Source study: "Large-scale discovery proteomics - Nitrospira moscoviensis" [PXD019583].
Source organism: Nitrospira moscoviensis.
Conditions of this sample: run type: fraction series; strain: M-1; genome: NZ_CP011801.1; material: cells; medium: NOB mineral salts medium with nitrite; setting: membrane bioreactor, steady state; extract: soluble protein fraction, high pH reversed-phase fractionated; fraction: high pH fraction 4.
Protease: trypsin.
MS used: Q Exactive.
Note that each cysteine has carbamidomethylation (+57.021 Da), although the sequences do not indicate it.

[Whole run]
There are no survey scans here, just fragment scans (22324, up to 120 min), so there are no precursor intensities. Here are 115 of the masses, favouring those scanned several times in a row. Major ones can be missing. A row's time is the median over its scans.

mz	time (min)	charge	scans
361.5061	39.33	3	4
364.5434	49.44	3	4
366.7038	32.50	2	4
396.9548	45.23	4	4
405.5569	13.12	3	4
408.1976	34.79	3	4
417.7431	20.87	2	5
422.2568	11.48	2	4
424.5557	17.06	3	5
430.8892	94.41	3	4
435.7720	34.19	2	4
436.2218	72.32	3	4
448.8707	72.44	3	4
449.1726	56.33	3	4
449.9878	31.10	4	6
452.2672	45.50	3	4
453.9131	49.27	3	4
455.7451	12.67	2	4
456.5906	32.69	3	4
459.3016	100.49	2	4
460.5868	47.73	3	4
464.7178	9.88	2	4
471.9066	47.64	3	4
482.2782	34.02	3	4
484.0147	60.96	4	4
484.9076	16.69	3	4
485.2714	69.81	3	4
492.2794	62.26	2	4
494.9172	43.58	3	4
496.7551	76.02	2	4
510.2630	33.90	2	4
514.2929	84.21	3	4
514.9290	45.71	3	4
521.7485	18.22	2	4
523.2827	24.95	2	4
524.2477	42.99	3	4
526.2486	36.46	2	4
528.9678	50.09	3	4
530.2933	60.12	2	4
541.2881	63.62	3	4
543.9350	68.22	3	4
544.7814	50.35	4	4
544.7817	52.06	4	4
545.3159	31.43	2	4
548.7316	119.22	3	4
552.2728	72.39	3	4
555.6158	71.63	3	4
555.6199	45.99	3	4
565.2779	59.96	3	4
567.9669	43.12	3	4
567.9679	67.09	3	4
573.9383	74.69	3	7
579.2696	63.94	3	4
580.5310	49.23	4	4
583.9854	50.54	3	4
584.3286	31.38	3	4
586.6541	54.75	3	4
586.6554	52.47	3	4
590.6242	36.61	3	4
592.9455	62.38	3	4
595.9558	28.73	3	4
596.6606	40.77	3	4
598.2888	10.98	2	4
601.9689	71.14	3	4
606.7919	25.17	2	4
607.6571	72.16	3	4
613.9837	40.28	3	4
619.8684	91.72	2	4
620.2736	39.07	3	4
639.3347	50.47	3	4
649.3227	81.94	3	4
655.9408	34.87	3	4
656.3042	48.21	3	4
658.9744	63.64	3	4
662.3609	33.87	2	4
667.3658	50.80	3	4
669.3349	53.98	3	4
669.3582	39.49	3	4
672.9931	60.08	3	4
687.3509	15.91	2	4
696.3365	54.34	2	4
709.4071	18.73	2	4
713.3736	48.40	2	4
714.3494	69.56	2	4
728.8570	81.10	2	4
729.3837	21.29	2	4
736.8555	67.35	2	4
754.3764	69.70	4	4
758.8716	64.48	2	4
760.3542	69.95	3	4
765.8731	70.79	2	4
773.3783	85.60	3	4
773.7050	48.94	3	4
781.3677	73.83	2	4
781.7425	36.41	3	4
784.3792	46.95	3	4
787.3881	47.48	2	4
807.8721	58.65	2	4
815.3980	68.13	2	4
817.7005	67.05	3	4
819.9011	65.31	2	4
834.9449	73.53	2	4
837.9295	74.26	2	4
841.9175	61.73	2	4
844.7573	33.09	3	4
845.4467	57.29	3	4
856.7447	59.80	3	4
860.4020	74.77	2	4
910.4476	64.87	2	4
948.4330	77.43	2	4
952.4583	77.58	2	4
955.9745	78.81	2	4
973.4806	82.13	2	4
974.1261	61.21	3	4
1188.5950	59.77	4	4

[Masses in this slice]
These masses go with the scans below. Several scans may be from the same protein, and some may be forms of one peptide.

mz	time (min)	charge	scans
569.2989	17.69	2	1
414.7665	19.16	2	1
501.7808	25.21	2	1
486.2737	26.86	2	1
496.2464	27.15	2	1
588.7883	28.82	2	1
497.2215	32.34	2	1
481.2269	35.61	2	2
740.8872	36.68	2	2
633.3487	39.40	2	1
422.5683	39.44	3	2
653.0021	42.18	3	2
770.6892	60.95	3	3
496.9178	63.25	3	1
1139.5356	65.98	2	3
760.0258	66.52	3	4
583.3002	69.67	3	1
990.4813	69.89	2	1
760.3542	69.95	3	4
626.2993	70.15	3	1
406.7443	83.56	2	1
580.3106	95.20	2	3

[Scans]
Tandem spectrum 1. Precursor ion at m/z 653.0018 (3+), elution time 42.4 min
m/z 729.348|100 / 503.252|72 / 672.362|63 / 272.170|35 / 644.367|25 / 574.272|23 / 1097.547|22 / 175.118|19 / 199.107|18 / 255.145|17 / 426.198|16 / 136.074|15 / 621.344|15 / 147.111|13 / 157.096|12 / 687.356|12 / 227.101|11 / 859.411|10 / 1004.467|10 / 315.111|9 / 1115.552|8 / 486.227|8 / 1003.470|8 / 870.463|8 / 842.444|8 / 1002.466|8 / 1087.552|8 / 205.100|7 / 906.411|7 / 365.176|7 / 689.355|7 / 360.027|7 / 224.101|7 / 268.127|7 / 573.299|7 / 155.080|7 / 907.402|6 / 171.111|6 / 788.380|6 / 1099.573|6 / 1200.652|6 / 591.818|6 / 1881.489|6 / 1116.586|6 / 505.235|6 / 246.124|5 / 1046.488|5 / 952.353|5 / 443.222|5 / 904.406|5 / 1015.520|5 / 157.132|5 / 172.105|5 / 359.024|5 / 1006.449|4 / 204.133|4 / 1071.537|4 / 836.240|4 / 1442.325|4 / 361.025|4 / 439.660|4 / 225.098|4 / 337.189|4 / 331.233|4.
Putative peptide: RLESSVPTSGTLPEPGSSR (fairly high)
Annotated peaks:
175.118  y1
503.252  y5
729.348  y7
365.176  y7++
842.444  y8
1087.552  y11
573.299  b5
672.362  b6
870.463  b8
1115.552  b11
486.227  y5-NH3
1097.547  b11-H2O
644.367  a6
155.080  internal PG
171.111  internal PT-CO
199.107  internal PT
227.101  internal PE

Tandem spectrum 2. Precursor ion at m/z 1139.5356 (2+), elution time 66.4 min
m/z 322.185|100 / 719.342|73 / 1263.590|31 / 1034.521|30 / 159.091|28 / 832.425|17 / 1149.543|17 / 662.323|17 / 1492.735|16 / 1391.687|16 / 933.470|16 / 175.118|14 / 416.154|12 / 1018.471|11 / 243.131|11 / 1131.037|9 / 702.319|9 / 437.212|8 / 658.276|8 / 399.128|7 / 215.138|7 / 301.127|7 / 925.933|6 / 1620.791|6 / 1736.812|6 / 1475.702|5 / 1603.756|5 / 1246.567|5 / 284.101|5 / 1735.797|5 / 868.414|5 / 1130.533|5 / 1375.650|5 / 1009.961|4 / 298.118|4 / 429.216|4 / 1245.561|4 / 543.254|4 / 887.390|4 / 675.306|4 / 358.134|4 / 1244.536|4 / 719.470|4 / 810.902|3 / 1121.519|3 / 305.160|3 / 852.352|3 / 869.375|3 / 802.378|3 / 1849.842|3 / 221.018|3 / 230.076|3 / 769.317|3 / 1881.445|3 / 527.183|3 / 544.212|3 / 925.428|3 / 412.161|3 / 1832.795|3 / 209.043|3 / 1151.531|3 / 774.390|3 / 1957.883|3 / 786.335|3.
Putative peptide: LEWNDQTKNDTTIGPQDFR (high)
Annotated peaks:
175.118  y1
322.185  y2
437.212  y3
662.323  y5
719.342  y6
832.425  y7
933.470  y8
1034.521  y9
1149.543  y10
1263.590  y11
1391.687  y12
1492.735  y13
1620.791  y14
810.902  y14++
1735.797  y15
868.414  y15++
1849.842  y16
925.428  y16++
1018.471  y17++
243.131  b2
429.216  b3
543.254  b4
658.276  b5
786.335  b6
887.390  b7
1244.536  b10
305.160  y2-NH3
702.319  y6-NH3
1245.561  y11-H2O
1246.567  y11-NH3
1475.702  y13-NH3
1603.756  y14-NH3
802.378  y14-NH3++
1009.961  y17-NH3++
769.317  b6-NH3
869.375  b7-H2O
215.138  a2
1130.533  precursor-H2O++
1131.037  precursor-NH3++
230.076  internal ND
301.127  internal WN
358.134  internal NDQ
416.154  internal WND
544.212  internal WNDQ
159.091  imm. W
1736.812  y15 isotope

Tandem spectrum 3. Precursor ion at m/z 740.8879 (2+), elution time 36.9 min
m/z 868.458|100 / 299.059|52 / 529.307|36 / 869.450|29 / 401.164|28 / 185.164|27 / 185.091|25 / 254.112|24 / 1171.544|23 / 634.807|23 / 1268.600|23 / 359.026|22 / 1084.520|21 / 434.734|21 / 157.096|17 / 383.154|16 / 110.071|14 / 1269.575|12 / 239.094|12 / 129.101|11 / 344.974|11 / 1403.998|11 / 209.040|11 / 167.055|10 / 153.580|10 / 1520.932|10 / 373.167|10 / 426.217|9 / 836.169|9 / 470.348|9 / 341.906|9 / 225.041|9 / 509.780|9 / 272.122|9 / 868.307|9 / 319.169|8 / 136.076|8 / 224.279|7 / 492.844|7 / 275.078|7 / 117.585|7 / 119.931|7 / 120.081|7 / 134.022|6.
Putative peptide: VLPSSEPNQPLSGR (fairly high)
Annotated peaks:
319.169  y3
529.307  y5
868.458  y8
434.734  y8++
1084.520  y10
1171.544  y11
1268.600  y12
634.807  y12++
426.217  y8-NH3++
185.164  a2
254.112  internal PSS-H2O
272.122  internal PSS
401.164  internal PSSE

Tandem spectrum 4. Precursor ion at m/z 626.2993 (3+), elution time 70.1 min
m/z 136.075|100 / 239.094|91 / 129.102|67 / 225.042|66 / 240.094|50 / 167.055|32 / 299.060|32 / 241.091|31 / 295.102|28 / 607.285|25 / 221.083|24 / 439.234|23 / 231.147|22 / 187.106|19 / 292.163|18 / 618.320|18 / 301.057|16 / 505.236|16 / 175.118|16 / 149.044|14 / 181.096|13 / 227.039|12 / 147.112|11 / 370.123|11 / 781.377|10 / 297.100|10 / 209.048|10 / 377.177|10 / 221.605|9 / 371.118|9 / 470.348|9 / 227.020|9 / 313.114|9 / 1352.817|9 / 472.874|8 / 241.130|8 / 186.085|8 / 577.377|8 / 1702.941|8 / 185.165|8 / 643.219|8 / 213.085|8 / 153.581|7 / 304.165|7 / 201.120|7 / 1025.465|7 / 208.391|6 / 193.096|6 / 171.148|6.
Putative peptide: VVVHMDGLDEYLQSDR via the M+1 peak (fairly high)
Annotated peaks:
175.118  y1
377.177  y3
505.236  y4
618.320  y5
781.377  y6
1025.465  y8
171.148  a2
136.075  imm. Y

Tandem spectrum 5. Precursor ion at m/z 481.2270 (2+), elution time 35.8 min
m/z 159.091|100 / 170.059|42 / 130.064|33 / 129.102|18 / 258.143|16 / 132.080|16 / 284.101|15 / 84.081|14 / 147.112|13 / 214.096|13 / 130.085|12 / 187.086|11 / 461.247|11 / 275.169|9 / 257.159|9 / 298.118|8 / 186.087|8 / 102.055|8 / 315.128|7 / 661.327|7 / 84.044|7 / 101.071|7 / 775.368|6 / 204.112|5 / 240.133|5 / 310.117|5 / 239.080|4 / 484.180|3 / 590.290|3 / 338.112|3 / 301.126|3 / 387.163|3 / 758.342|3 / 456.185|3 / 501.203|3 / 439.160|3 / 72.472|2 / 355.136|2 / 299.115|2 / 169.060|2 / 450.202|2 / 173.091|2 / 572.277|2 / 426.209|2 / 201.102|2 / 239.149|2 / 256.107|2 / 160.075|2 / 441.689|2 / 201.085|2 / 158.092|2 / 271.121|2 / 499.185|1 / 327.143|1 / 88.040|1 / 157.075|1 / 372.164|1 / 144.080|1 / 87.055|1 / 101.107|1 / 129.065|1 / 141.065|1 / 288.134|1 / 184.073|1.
Putative peptide: WNAEWQK (high)
Annotated peaks:
147.112  y1
275.169  y2
461.247  y3
590.290  y4
661.327  y5
775.368  y6
301.126  b2
372.164  b3
501.203  b4
129.102  y1-H2O
130.085  y1-NH3
257.159  y2-H2O
258.143  y2-NH3
572.277  y4-H2O
758.342  y6-NH3
284.101  b2-NH3
355.136  b3-NH3
484.180  b4-NH3
158.092  internal NA-CO
173.091  internal AE-CO
186.087  internal NA
201.085  internal AE
315.128  internal NAE
387.163  internal AEW
84.044  imm. E-H2O
84.081  imm. K-NH3
87.055  imm. N
101.071  imm. Q
101.107  imm. K
102.055  imm. E
159.091  imm. W

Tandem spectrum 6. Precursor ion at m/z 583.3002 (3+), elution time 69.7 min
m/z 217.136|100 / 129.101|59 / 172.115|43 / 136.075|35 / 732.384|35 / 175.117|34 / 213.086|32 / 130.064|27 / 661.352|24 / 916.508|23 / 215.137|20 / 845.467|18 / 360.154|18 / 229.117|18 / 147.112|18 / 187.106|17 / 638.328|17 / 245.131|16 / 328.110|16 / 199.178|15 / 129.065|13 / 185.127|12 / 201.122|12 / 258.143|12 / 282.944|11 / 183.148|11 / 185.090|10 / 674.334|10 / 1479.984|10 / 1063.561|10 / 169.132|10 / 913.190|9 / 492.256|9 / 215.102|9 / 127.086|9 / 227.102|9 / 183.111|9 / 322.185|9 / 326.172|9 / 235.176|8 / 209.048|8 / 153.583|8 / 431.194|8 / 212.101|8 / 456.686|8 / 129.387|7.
Putative peptide: MIIDPDFALAGAEKEK (high)
Annotated peaks:
147.112  y1
661.352  y6
732.384  y7
845.467  y8
916.508  y9
1063.561  y10
638.328  y12++
245.131  b2
129.101  y1-H2O
258.143  y2-H2O
217.136  a2
328.110  internal DPD
360.154  internal PDF

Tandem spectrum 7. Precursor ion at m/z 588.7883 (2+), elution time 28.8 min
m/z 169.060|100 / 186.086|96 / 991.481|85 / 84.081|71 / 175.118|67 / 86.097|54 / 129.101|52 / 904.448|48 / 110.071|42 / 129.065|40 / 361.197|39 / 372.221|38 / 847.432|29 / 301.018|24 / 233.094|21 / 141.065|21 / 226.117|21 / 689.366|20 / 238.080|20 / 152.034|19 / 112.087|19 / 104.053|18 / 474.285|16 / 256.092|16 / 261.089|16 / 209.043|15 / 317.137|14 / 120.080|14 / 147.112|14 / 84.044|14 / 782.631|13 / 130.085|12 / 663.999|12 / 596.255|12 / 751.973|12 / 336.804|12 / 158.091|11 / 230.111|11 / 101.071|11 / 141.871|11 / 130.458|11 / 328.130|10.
Putative peptide: GQSGGTTNIWR (high)
Annotated peaks:
175.118  y1
361.197  y2
474.285  y3
689.366  y5
847.432  y7
904.448  y8
991.481  y9
186.086  b2
169.060  b2-NH3
256.092  b3-NH3
158.091  a2
84.044  imm. Q-NH3
86.097  imm. L/I
101.071  imm. Q
112.087  imm. R-NH3

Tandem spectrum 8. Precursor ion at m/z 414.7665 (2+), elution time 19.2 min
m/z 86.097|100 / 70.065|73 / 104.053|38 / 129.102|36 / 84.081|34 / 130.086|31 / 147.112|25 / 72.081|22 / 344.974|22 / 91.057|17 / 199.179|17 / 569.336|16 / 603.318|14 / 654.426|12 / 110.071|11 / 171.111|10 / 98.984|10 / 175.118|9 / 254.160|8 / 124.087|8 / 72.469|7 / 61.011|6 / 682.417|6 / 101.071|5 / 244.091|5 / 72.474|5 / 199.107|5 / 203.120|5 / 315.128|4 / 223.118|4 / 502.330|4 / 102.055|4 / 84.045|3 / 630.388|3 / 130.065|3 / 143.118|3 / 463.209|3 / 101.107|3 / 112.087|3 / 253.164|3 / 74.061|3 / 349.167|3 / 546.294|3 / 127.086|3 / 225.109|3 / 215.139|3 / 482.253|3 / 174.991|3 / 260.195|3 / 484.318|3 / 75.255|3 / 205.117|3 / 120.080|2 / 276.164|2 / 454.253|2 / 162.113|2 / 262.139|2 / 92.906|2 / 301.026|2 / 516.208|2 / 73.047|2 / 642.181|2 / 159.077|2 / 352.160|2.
Putative peptide: not identified

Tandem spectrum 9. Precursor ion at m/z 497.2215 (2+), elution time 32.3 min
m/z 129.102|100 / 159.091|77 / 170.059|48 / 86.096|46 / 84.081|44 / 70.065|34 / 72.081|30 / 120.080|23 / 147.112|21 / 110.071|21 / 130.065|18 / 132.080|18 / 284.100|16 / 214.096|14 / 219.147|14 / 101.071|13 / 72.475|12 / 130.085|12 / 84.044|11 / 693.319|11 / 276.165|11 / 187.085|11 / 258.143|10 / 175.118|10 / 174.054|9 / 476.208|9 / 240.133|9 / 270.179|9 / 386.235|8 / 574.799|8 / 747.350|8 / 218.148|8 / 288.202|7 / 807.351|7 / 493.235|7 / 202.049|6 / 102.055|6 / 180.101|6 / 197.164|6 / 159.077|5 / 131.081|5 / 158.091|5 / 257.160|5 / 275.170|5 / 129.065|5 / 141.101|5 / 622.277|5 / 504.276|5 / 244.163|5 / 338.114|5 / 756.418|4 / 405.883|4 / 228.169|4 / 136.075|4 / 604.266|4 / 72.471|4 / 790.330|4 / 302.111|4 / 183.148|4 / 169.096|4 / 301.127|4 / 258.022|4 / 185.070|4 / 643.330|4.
Relative to scan 5, the neutral mass is about 31.99 Da heavier. Shared peaks include that scan's b2, y1 and y2. Moved by the same mass: that scan's y3 to 493.235, y4 to 622.277, y5 to 693.319, y6 to 807.351.
Putative peptide: WNAEW(+31.99)QK (fairly high)
Annotated peaks:
147.112  y1
275.170  y2
493.235  y3
622.277  y4
693.319  y5
807.351  y6
301.127  b2
129.102  y1-H2O
130.085  y1-NH3
257.160  y2-H2O
258.143  y2-NH3
476.208  y3-NH3
604.266  y4-H2O
790.330  y6-NH3
284.100  b2-NH3
84.044  imm. E-H2O
84.081  imm. K-NH3
101.071  imm. Q
102.055  imm. E
159.091  imm. W

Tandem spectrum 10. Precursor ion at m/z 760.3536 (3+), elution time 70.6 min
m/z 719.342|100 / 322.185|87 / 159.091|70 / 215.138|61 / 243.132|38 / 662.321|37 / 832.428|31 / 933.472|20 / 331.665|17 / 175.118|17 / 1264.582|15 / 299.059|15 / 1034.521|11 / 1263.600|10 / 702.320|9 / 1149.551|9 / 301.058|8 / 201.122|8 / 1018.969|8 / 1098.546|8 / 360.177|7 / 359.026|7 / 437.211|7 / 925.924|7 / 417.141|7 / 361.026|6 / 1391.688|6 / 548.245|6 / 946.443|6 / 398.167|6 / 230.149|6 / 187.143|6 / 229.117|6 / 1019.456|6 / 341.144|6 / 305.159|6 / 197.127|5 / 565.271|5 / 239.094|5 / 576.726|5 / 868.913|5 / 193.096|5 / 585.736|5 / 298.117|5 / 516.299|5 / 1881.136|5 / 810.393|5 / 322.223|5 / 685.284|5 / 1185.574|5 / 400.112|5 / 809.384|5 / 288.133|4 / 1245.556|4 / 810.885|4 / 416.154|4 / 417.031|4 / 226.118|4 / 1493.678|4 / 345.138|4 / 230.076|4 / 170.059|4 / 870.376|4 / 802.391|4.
Putative peptide: LEWNDQTKN(+0.98)DTTIGPQDFR (low); LEWN(+0.98)DQTKNDTTIGPQDFR (very low); LEWNDQ(+0.98)TKNDTTIGPQDFR (very low)
The peaks do not settle the modification site.
Annotated peaks for the leading candidate:
175.118  y1
322.185  y2
437.211  y3
565.271  y4
662.321  y5
331.665  y5++
719.342  y6
360.177  y6++
832.428  y7
933.472  y8
1034.521  y9
1149.551  y10
1264.582  y11
868.913  y15++
925.924  y16++
1018.969  y17++
243.132  b2
809.384  b14++
305.159  y2-NH3
548.245  y4-NH3
702.320  y6-NH3
802.391  y14-H2O++
215.138  a2
226.118  internal PQ
230.076  internal ND
230.149  internal TK
341.144  internal PQD
345.138  internal DQT
398.167  internal GPQD
416.154  internal WND
159.091  imm. W

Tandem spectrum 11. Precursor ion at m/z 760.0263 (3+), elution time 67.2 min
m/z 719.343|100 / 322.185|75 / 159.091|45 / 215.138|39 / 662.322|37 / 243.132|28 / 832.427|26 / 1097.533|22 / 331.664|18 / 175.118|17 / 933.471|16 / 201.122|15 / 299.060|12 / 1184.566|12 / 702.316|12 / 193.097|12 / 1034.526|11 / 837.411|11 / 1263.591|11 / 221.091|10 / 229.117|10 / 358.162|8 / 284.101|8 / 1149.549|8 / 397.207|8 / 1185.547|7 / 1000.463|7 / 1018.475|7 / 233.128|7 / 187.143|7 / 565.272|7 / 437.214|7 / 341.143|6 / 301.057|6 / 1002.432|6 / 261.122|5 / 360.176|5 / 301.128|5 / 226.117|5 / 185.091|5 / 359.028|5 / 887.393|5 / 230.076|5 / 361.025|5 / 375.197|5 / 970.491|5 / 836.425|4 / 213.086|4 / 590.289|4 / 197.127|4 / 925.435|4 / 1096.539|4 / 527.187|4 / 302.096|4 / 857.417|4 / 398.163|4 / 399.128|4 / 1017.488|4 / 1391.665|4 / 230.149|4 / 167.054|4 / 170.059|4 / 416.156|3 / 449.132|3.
Same neutral mass as scan 2, at another charge. Recurring here: that scan's y6, y7, y8, y9, y10, y11, y16++ and y17++.
Putative peptide: LEWNDQTKNDTTIGPQDFR (high)
Annotated peaks:
175.118  y1
322.185  y2
437.214  y3
565.272  y4
662.322  y5
331.664  y5++
719.343  y6
360.176  y6++
832.427  y7
933.471  y8
1034.526  y9
1149.549  y10
1263.591  y11
925.435  y16++
1018.475  y17++
243.132  b2
887.393  b7
702.316  y6-NH3
1017.488  y9-NH3
215.138  a2
226.117  internal PQ
230.076  internal ND
230.149  internal TK
301.128  internal WN
341.143  internal PQD
398.163  internal GPQD
416.156  internal WND
159.091  imm. W

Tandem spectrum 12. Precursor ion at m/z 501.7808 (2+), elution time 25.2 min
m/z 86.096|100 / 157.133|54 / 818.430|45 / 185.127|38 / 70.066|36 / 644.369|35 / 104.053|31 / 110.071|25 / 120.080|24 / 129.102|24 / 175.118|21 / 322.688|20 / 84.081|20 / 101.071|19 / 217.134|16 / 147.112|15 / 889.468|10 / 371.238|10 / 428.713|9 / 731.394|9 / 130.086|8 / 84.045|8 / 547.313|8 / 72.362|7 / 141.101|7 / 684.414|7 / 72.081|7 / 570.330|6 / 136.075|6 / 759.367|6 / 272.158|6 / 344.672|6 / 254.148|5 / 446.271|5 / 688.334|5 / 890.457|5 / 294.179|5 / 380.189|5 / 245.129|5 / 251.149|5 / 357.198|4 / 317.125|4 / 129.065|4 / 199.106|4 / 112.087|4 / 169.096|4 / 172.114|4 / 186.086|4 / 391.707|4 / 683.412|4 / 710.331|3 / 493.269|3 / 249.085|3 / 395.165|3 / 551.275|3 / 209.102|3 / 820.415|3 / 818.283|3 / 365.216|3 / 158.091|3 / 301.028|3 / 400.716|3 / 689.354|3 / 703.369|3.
Putative peptide: LASSPTSLAR (high)
Annotated peaks:
175.118  y1
446.271  y4
547.313  y5
644.369  y6
322.688  y6++
731.394  y7
818.430  y8
889.468  y9
185.127  b2
272.158  b3
158.091  y1-NH3
357.198  y7-H2O++
400.716  y8-H2O++
254.148  b3-H2O
157.133  a2
493.269  precursor-NH3++
199.106  internal PT
70.066  imm. P
86.096  imm. L/I
112.087  imm. R-NH3

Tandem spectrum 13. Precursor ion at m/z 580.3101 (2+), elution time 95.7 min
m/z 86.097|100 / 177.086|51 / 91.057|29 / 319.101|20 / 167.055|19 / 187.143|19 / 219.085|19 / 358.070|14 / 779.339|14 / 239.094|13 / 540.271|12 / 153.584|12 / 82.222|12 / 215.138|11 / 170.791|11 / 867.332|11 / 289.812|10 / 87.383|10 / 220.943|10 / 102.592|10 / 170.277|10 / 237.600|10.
Putative peptide: TLLEAAAAELSA (low)
Annotated peaks:
177.086  y2
215.138  b2
187.143  a2
86.097  imm. L/I

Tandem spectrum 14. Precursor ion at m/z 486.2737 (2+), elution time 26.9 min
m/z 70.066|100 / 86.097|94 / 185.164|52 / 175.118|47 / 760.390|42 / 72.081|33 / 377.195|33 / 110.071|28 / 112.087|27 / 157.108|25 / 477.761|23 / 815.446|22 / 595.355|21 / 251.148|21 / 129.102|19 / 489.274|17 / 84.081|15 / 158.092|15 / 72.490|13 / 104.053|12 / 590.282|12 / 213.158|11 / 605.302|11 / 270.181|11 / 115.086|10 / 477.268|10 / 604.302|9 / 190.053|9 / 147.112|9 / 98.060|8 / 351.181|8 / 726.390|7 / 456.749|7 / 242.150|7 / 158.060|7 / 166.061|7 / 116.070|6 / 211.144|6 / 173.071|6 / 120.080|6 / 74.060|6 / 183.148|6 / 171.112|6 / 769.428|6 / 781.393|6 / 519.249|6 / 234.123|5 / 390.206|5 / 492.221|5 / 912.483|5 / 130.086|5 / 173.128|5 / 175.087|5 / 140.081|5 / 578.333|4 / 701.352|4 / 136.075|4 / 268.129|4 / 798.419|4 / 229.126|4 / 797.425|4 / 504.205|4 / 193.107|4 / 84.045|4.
Putative peptide: RPIIDMAR (high)
Annotated peaks:
175.118  y1
377.195  y3
492.221  y4
605.302  y5
815.446  y7
595.355  b5
726.390  b6
797.425  b7
157.108  y1-H2O
158.092  y1-NH3
229.126  y2-NH3
701.352  y6-NH3
351.181  y6-NH3++
798.419  y7-NH3
578.333  b5-NH3
390.206  b7-H2O++
477.268  precursor-H2O++
477.761  precursor-NH3++
183.148  internal PI-CO
211.144  internal PI
70.066  imm. P
86.097  imm. L/I
104.053  imm. M
112.087  imm. R-NH3
Probable second peptide in the scan: VIGLAESQR [z=2] - b2 213.158, b3 270.181, y4 519.249, y5 590.282, y7 760.390

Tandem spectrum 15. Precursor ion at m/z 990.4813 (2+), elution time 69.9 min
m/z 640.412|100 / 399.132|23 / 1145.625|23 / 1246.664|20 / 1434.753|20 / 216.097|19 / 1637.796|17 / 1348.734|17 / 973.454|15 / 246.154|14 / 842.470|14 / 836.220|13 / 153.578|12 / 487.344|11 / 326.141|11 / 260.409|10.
Putative peptide: AGSQSDSTTGVFSDPILAAR (fairly high)
Annotated peaks:
246.154  y2
640.412  y6
842.470  y8
1145.625  y11
1246.664  y12
1434.753  y14
216.097  b3
326.141  b4-H2O

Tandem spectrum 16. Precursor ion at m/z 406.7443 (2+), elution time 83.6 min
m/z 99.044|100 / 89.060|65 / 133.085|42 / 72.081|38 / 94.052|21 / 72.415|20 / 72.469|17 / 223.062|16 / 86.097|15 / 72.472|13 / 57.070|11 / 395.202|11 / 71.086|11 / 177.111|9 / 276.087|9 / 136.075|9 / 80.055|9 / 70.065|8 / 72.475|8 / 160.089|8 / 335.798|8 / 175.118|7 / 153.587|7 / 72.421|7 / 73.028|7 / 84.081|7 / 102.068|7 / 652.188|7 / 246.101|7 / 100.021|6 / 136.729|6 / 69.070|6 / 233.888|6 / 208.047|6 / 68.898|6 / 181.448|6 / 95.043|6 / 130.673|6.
Putative peptide: no peptide assigned

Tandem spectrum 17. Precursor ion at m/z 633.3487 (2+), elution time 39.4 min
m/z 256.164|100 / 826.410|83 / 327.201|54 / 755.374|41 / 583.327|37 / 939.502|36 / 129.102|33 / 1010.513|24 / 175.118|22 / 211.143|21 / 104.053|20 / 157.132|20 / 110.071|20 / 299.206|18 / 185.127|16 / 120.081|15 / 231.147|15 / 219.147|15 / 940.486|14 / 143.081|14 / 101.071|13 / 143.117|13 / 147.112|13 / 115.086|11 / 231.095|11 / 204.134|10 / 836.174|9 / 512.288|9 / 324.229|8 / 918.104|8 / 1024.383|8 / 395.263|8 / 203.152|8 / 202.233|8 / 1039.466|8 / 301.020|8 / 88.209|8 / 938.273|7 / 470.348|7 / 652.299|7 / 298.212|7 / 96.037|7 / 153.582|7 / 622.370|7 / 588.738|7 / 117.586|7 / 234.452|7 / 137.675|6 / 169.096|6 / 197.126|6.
Putative peptide: AALAIAGDASHLR (high)
Annotated peaks:
175.118  y1
512.288  y4
583.327  y5
755.374  y7
826.410  y8
939.502  y9
143.081  b2
256.164  b3
327.201  b4
115.086  a2
299.206  a4
157.132  internal AL-CO
185.127  internal AL
298.212  internal LAI
110.071  imm. H

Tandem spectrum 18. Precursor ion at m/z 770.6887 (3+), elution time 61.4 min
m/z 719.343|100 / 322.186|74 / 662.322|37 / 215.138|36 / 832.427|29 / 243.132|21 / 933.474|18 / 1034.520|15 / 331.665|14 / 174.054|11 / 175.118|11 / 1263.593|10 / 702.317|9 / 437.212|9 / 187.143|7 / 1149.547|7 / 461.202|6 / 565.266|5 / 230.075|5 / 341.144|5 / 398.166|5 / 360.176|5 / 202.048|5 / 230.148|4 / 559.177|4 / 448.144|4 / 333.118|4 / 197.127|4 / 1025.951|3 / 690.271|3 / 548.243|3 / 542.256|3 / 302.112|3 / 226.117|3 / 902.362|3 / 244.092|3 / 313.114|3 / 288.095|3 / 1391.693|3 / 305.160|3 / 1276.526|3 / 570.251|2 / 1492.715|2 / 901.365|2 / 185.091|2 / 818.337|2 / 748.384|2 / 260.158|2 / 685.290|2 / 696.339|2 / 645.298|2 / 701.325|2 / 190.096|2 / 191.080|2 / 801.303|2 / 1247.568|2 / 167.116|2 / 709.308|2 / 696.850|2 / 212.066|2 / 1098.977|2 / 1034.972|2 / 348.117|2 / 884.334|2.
Relative to scan 11, the neutral mass is about 31.99 Da heavier. Shared peaks include scan 11's y5++, y6, y6++, y7, y8, y9, y10 and y11.
Putative peptide: LEW(+31.99)NDQTKNDTTIGPQDFR (fairly high)
Annotated peaks:
175.118  y1
322.186  y2
437.212  y3
565.266  y4
662.322  y5
331.665  y5++
719.343  y6
360.176  y6++
832.427  y7
933.474  y8
1034.520  y9
1149.547  y10
1263.593  y11
1391.693  y12
696.339  y12++
1492.715  y13
1098.977  y18++
243.132  b2
461.202  b3
690.271  b5
818.337  b6
1276.526  b10
305.160  y2-NH3
548.243  y4-NH3
645.298  y5-NH3
701.325  y6-H2O
702.317  y6-NH3
1025.951  y17-NH3++
801.303  b6-NH3
901.365  b7-H2O
215.138  a2
226.117  internal PQ
230.075  internal ND
230.148  internal TK
244.092  internal DQ
333.118  internal W(+31.99)N
341.144  internal PQD
348.117  internal EW(+31.99)
398.166  internal GPQD
448.144  internal W(+31.99)ND

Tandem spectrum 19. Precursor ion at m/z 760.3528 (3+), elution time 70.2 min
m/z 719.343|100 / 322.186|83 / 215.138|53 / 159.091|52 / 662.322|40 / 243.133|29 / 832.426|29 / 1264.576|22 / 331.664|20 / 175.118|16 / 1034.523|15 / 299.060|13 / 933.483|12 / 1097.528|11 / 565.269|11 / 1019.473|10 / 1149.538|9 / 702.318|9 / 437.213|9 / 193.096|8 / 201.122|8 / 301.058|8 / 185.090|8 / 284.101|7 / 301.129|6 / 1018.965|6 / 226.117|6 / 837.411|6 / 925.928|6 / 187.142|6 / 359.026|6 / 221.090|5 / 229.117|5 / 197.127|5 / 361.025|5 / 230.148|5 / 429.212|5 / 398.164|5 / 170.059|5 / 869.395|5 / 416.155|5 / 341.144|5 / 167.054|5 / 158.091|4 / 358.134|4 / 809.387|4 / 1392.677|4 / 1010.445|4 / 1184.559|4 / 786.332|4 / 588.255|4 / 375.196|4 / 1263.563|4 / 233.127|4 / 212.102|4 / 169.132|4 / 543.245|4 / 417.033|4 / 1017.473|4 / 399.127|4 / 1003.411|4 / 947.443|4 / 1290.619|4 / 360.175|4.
Relative to scan 11, this peptide measures about 0.98 Da heavier. The peaks in common include scan 11's y5, y5++, y6, y6++, y7, y8, y9 and y10. Moved by the same mass, divided by the ion's charge: scan 11's y11 to 1264.576, y16++ to 925.928, y17++ to 1018.965.
Putative peptide: LEWNDQTKN(+0.98)DTTIGPQDFR (high)
Annotated peaks:
175.118  y1
322.186  y2
437.213  y3
565.269  y4
662.322  y5
331.664  y5++
719.343  y6
360.175  y6++
832.426  y7
933.483  y8
1034.523  y9
1149.538  y10
1264.576  y11
1392.677  y12
925.928  y16++
1018.965  y17++
243.133  b2
429.212  b3
786.332  b6
158.091  y1-NH3
702.318  y6-NH3
1010.445  y17-NH3++
215.138  a2
226.117  internal PQ
230.148  internal TK
301.129  internal WN
341.144  internal PQD
358.134  internal NDQ
398.164  internal GPQD
416.155  internal WND
159.091  imm. W
1019.473  y17++ isotope

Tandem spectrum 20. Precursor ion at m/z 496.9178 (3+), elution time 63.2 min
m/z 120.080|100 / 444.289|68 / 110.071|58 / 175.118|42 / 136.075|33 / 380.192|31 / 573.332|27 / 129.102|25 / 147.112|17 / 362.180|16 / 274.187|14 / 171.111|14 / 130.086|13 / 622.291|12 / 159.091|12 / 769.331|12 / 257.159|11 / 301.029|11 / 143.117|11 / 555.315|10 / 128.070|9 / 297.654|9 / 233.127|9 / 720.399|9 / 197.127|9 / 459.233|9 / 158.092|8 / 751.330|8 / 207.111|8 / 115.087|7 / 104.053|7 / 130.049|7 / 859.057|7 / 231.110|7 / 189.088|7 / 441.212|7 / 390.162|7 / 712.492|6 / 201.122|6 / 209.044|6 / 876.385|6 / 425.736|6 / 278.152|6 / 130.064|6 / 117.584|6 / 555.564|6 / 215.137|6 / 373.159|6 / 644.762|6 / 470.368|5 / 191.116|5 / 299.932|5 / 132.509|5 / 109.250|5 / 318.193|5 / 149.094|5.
Putative peptide: ELHPYEFEGLVR (high)
Annotated peaks:
175.118  y1
274.187  y2
444.289  y4
573.332  y5
720.399  y6
380.192  b3
158.092  y1-NH3
257.159  y2-NH3
362.180  b3-H2O
459.233  b4-H2O
622.291  b5-H2O
751.330  b6-H2O
215.137  a2
143.117  internal GL-CO
171.111  internal GL
390.162  internal PYE
110.071  imm. H
120.080  imm. F
136.075  imm. Y

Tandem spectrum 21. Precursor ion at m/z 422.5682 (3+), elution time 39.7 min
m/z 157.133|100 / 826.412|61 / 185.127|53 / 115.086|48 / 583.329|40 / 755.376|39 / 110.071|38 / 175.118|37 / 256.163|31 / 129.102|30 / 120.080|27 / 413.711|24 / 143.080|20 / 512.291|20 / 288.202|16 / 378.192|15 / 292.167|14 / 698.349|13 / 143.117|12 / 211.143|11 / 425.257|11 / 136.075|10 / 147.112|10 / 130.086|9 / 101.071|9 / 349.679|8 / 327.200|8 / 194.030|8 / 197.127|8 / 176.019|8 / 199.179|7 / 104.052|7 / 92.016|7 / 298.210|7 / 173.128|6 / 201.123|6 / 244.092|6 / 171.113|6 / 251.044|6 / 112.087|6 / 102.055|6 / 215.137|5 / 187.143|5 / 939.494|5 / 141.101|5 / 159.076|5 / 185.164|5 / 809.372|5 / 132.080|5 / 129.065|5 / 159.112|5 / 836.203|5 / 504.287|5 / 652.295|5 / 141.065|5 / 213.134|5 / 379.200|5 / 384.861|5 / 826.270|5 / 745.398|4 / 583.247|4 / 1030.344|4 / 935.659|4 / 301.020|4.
Same neutral mass as scan 17, at another charge and at about the same time. The peaks in common include that scan's b3, b4, y1, y4, y5, y7, y8 and y9.
Putative peptide: AALAIAGDASHLR (high)
Annotated peaks:
175.118  y1
288.202  y2
425.257  y3
213.134  y3++
512.291  y4
583.329  y5
292.167  y5++
698.349  y6
349.679  y6++
755.376  y7
378.192  y7++
826.412  y8
413.711  y8++
939.494  y9
143.080  b2
256.163  b3
327.200  b4
115.086  a2
101.071  internal AG-CO
129.065  internal AG
141.065  internal AS-H2O
157.133  internal AL-CO
159.076  internal AS
185.127  internal AL
244.092  internal AGD
298.210  internal LAI
110.071  imm. H
112.087  imm. R-NH3

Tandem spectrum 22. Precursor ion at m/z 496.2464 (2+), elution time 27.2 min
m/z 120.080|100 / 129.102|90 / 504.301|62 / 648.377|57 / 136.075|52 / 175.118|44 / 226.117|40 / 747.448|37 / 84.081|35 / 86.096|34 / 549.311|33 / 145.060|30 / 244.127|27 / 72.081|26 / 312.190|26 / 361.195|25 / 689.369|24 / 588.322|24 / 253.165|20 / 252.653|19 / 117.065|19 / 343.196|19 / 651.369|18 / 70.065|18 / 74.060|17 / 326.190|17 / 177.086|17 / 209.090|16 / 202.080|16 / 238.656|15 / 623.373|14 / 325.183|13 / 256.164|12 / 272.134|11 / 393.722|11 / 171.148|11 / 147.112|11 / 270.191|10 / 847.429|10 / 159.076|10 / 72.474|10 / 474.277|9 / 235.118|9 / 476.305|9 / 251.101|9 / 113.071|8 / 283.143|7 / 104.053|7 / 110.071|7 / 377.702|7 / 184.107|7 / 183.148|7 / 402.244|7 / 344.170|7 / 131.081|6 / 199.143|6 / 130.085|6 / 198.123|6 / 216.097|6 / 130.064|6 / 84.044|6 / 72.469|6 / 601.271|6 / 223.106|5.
Against scan 7, the neutral mass is about 185.08 Da lighter. Shared peaks include that scan's y1, y2, y3, y5 and y7.
Putative peptide: SGGTTNIWR (high)
Annotated peaks:
175.118  y1
361.195  y2
474.277  y3
588.322  y4
689.369  y5
847.429  y7
145.060  b2
202.080  b3
344.170  y2-NH3
117.065  a2
74.060  imm. T
86.096  imm. L/I

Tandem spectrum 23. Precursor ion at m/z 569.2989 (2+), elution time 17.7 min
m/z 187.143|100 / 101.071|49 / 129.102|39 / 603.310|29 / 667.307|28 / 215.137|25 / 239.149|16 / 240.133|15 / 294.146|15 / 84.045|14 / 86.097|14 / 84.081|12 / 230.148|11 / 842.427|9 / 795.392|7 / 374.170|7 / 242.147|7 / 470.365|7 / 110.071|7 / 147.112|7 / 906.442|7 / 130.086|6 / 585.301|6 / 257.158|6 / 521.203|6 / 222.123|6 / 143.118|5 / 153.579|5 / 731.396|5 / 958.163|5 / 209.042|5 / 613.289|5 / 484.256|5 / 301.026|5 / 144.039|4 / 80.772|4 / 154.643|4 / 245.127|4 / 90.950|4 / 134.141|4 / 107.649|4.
Putative peptide: TLQKPFEM(+15.99)K (high)
Annotated peaks:
147.112  y1
294.146  y2
667.307  y5
215.137  b2
129.102  y1-H2O
130.086  y1-NH3
230.148  y2-CH4SO
603.310  y5-CH4SO
187.143  a2
374.170  internal PFE
521.203  internal PFEM(+15.99)
84.045  imm. E-H2O
84.081  imm. K-NH3
86.097  imm. L/I
101.071  imm. Q

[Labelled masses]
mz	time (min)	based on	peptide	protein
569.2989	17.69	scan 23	TLQKPFEM(+15.99)K	Signal transduction response regulator, receiver domain (A0A0K2G7M4)
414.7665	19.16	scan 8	unknown	-
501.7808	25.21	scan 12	LASSPTSLAR	Uncharacterized protein (A0A0K2GB22)
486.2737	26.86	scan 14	RPIIDMAR	Uncharacterized protein (A0A0K2GB22)
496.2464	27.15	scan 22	SGGTTNIWR	Putative Nitrite oxidoreductase, membrane subunit (A0A0K2GGE5)
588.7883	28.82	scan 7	GQSGGTTNIWR	Putative Nitrite oxidoreductase, membrane subunit (A0A0K2GGE5)
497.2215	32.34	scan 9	WNAEW(+31.99)QK	Putative Nitrite oxidoreductase, membrane subunit (A0A0K2GGE5)
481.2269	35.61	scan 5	WNAEWQK	Putative Nitrite oxidoreductase, membrane subunit (A0A0K2GGE5)
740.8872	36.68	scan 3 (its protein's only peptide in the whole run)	VLPSSEPNQPLSGR	Two-component response regulator (A0A0K2GFM9) (rests on one peptide)
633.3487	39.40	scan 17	AALAIAGDASHLR	Putative transmembrane signal transduction receptor and sigma-54 dependent response regulator (A0A0K2G9E2)
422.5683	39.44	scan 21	AALAIAGDASHLR	Putative transmembrane signal transduction receptor and sigma-54 dependent response regulator (A0A0K2G9E2)
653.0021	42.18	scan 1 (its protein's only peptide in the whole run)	RLESSVPTSGTLPEPGSSR	Uncharacterized protein (A0A0K2GKH1) (rests on one peptide)
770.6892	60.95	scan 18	LEW(+31.99)NDQTKNDTTIGPQDFR	Putative Nitrite oxidoreductase, membrane subunit (A0A0K2GGE5)
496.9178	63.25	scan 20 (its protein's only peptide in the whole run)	ELHPYEFEGLVR	J domain-containing protein (A0A0K2GAF3) (rests on one peptide)
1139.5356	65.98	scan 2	LEWNDQTKNDTTIGPQDFR	Putative Nitrite oxidoreductase, membrane subunit (A0A0K2GGE5)
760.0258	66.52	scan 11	LEWNDQTKNDTTIGPQDFR	Putative Nitrite oxidoreductase, membrane subunit (A0A0K2GGE5)
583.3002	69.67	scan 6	MIIDPDFALAGAEKEK	Uncharacterized protein (A0A0K2GB22)
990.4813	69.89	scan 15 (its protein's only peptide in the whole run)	AGSQSDSTTGVFSDPILAAR	Sensory sigma-54 dependent transcriptional regulator (A0A0K2GHD5) (rests on one peptide)
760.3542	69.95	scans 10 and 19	LEWNDQTKN(+0.98)DTTIGPQDFR	Putative Nitrite oxidoreductase, membrane subunit (A0A0K2GGE5)
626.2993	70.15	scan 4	VVVHMDGLDEYLQSDR via the M+1 peak	Uncharacterized protein (A0A0K2GB22)
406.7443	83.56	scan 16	unknown	-
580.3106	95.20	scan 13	TLLEAAAAELSA (uncertain)	Signal transduction response regulator, receiver domain (A0A0K2G7M4), if the peptide is right

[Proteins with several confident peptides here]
- Scans 2, 5, 7, 9, 10, 11, 18, 19 and 22: 4 peptides of Putative Nitrite oxidoreductase, membrane subunit (NITMOv2_3624, A0A0K2GGE5). These scans cover residues 102-120 and 141-158 of its 316 residues.
- Scans 4, 6, 12 and 14: 4 peptides of Uncharacterized protein (NITMOv2_1725, A0A0K2GB22). These scans cover residues 1-16, 357-372 and 416-433 of its 851 residues.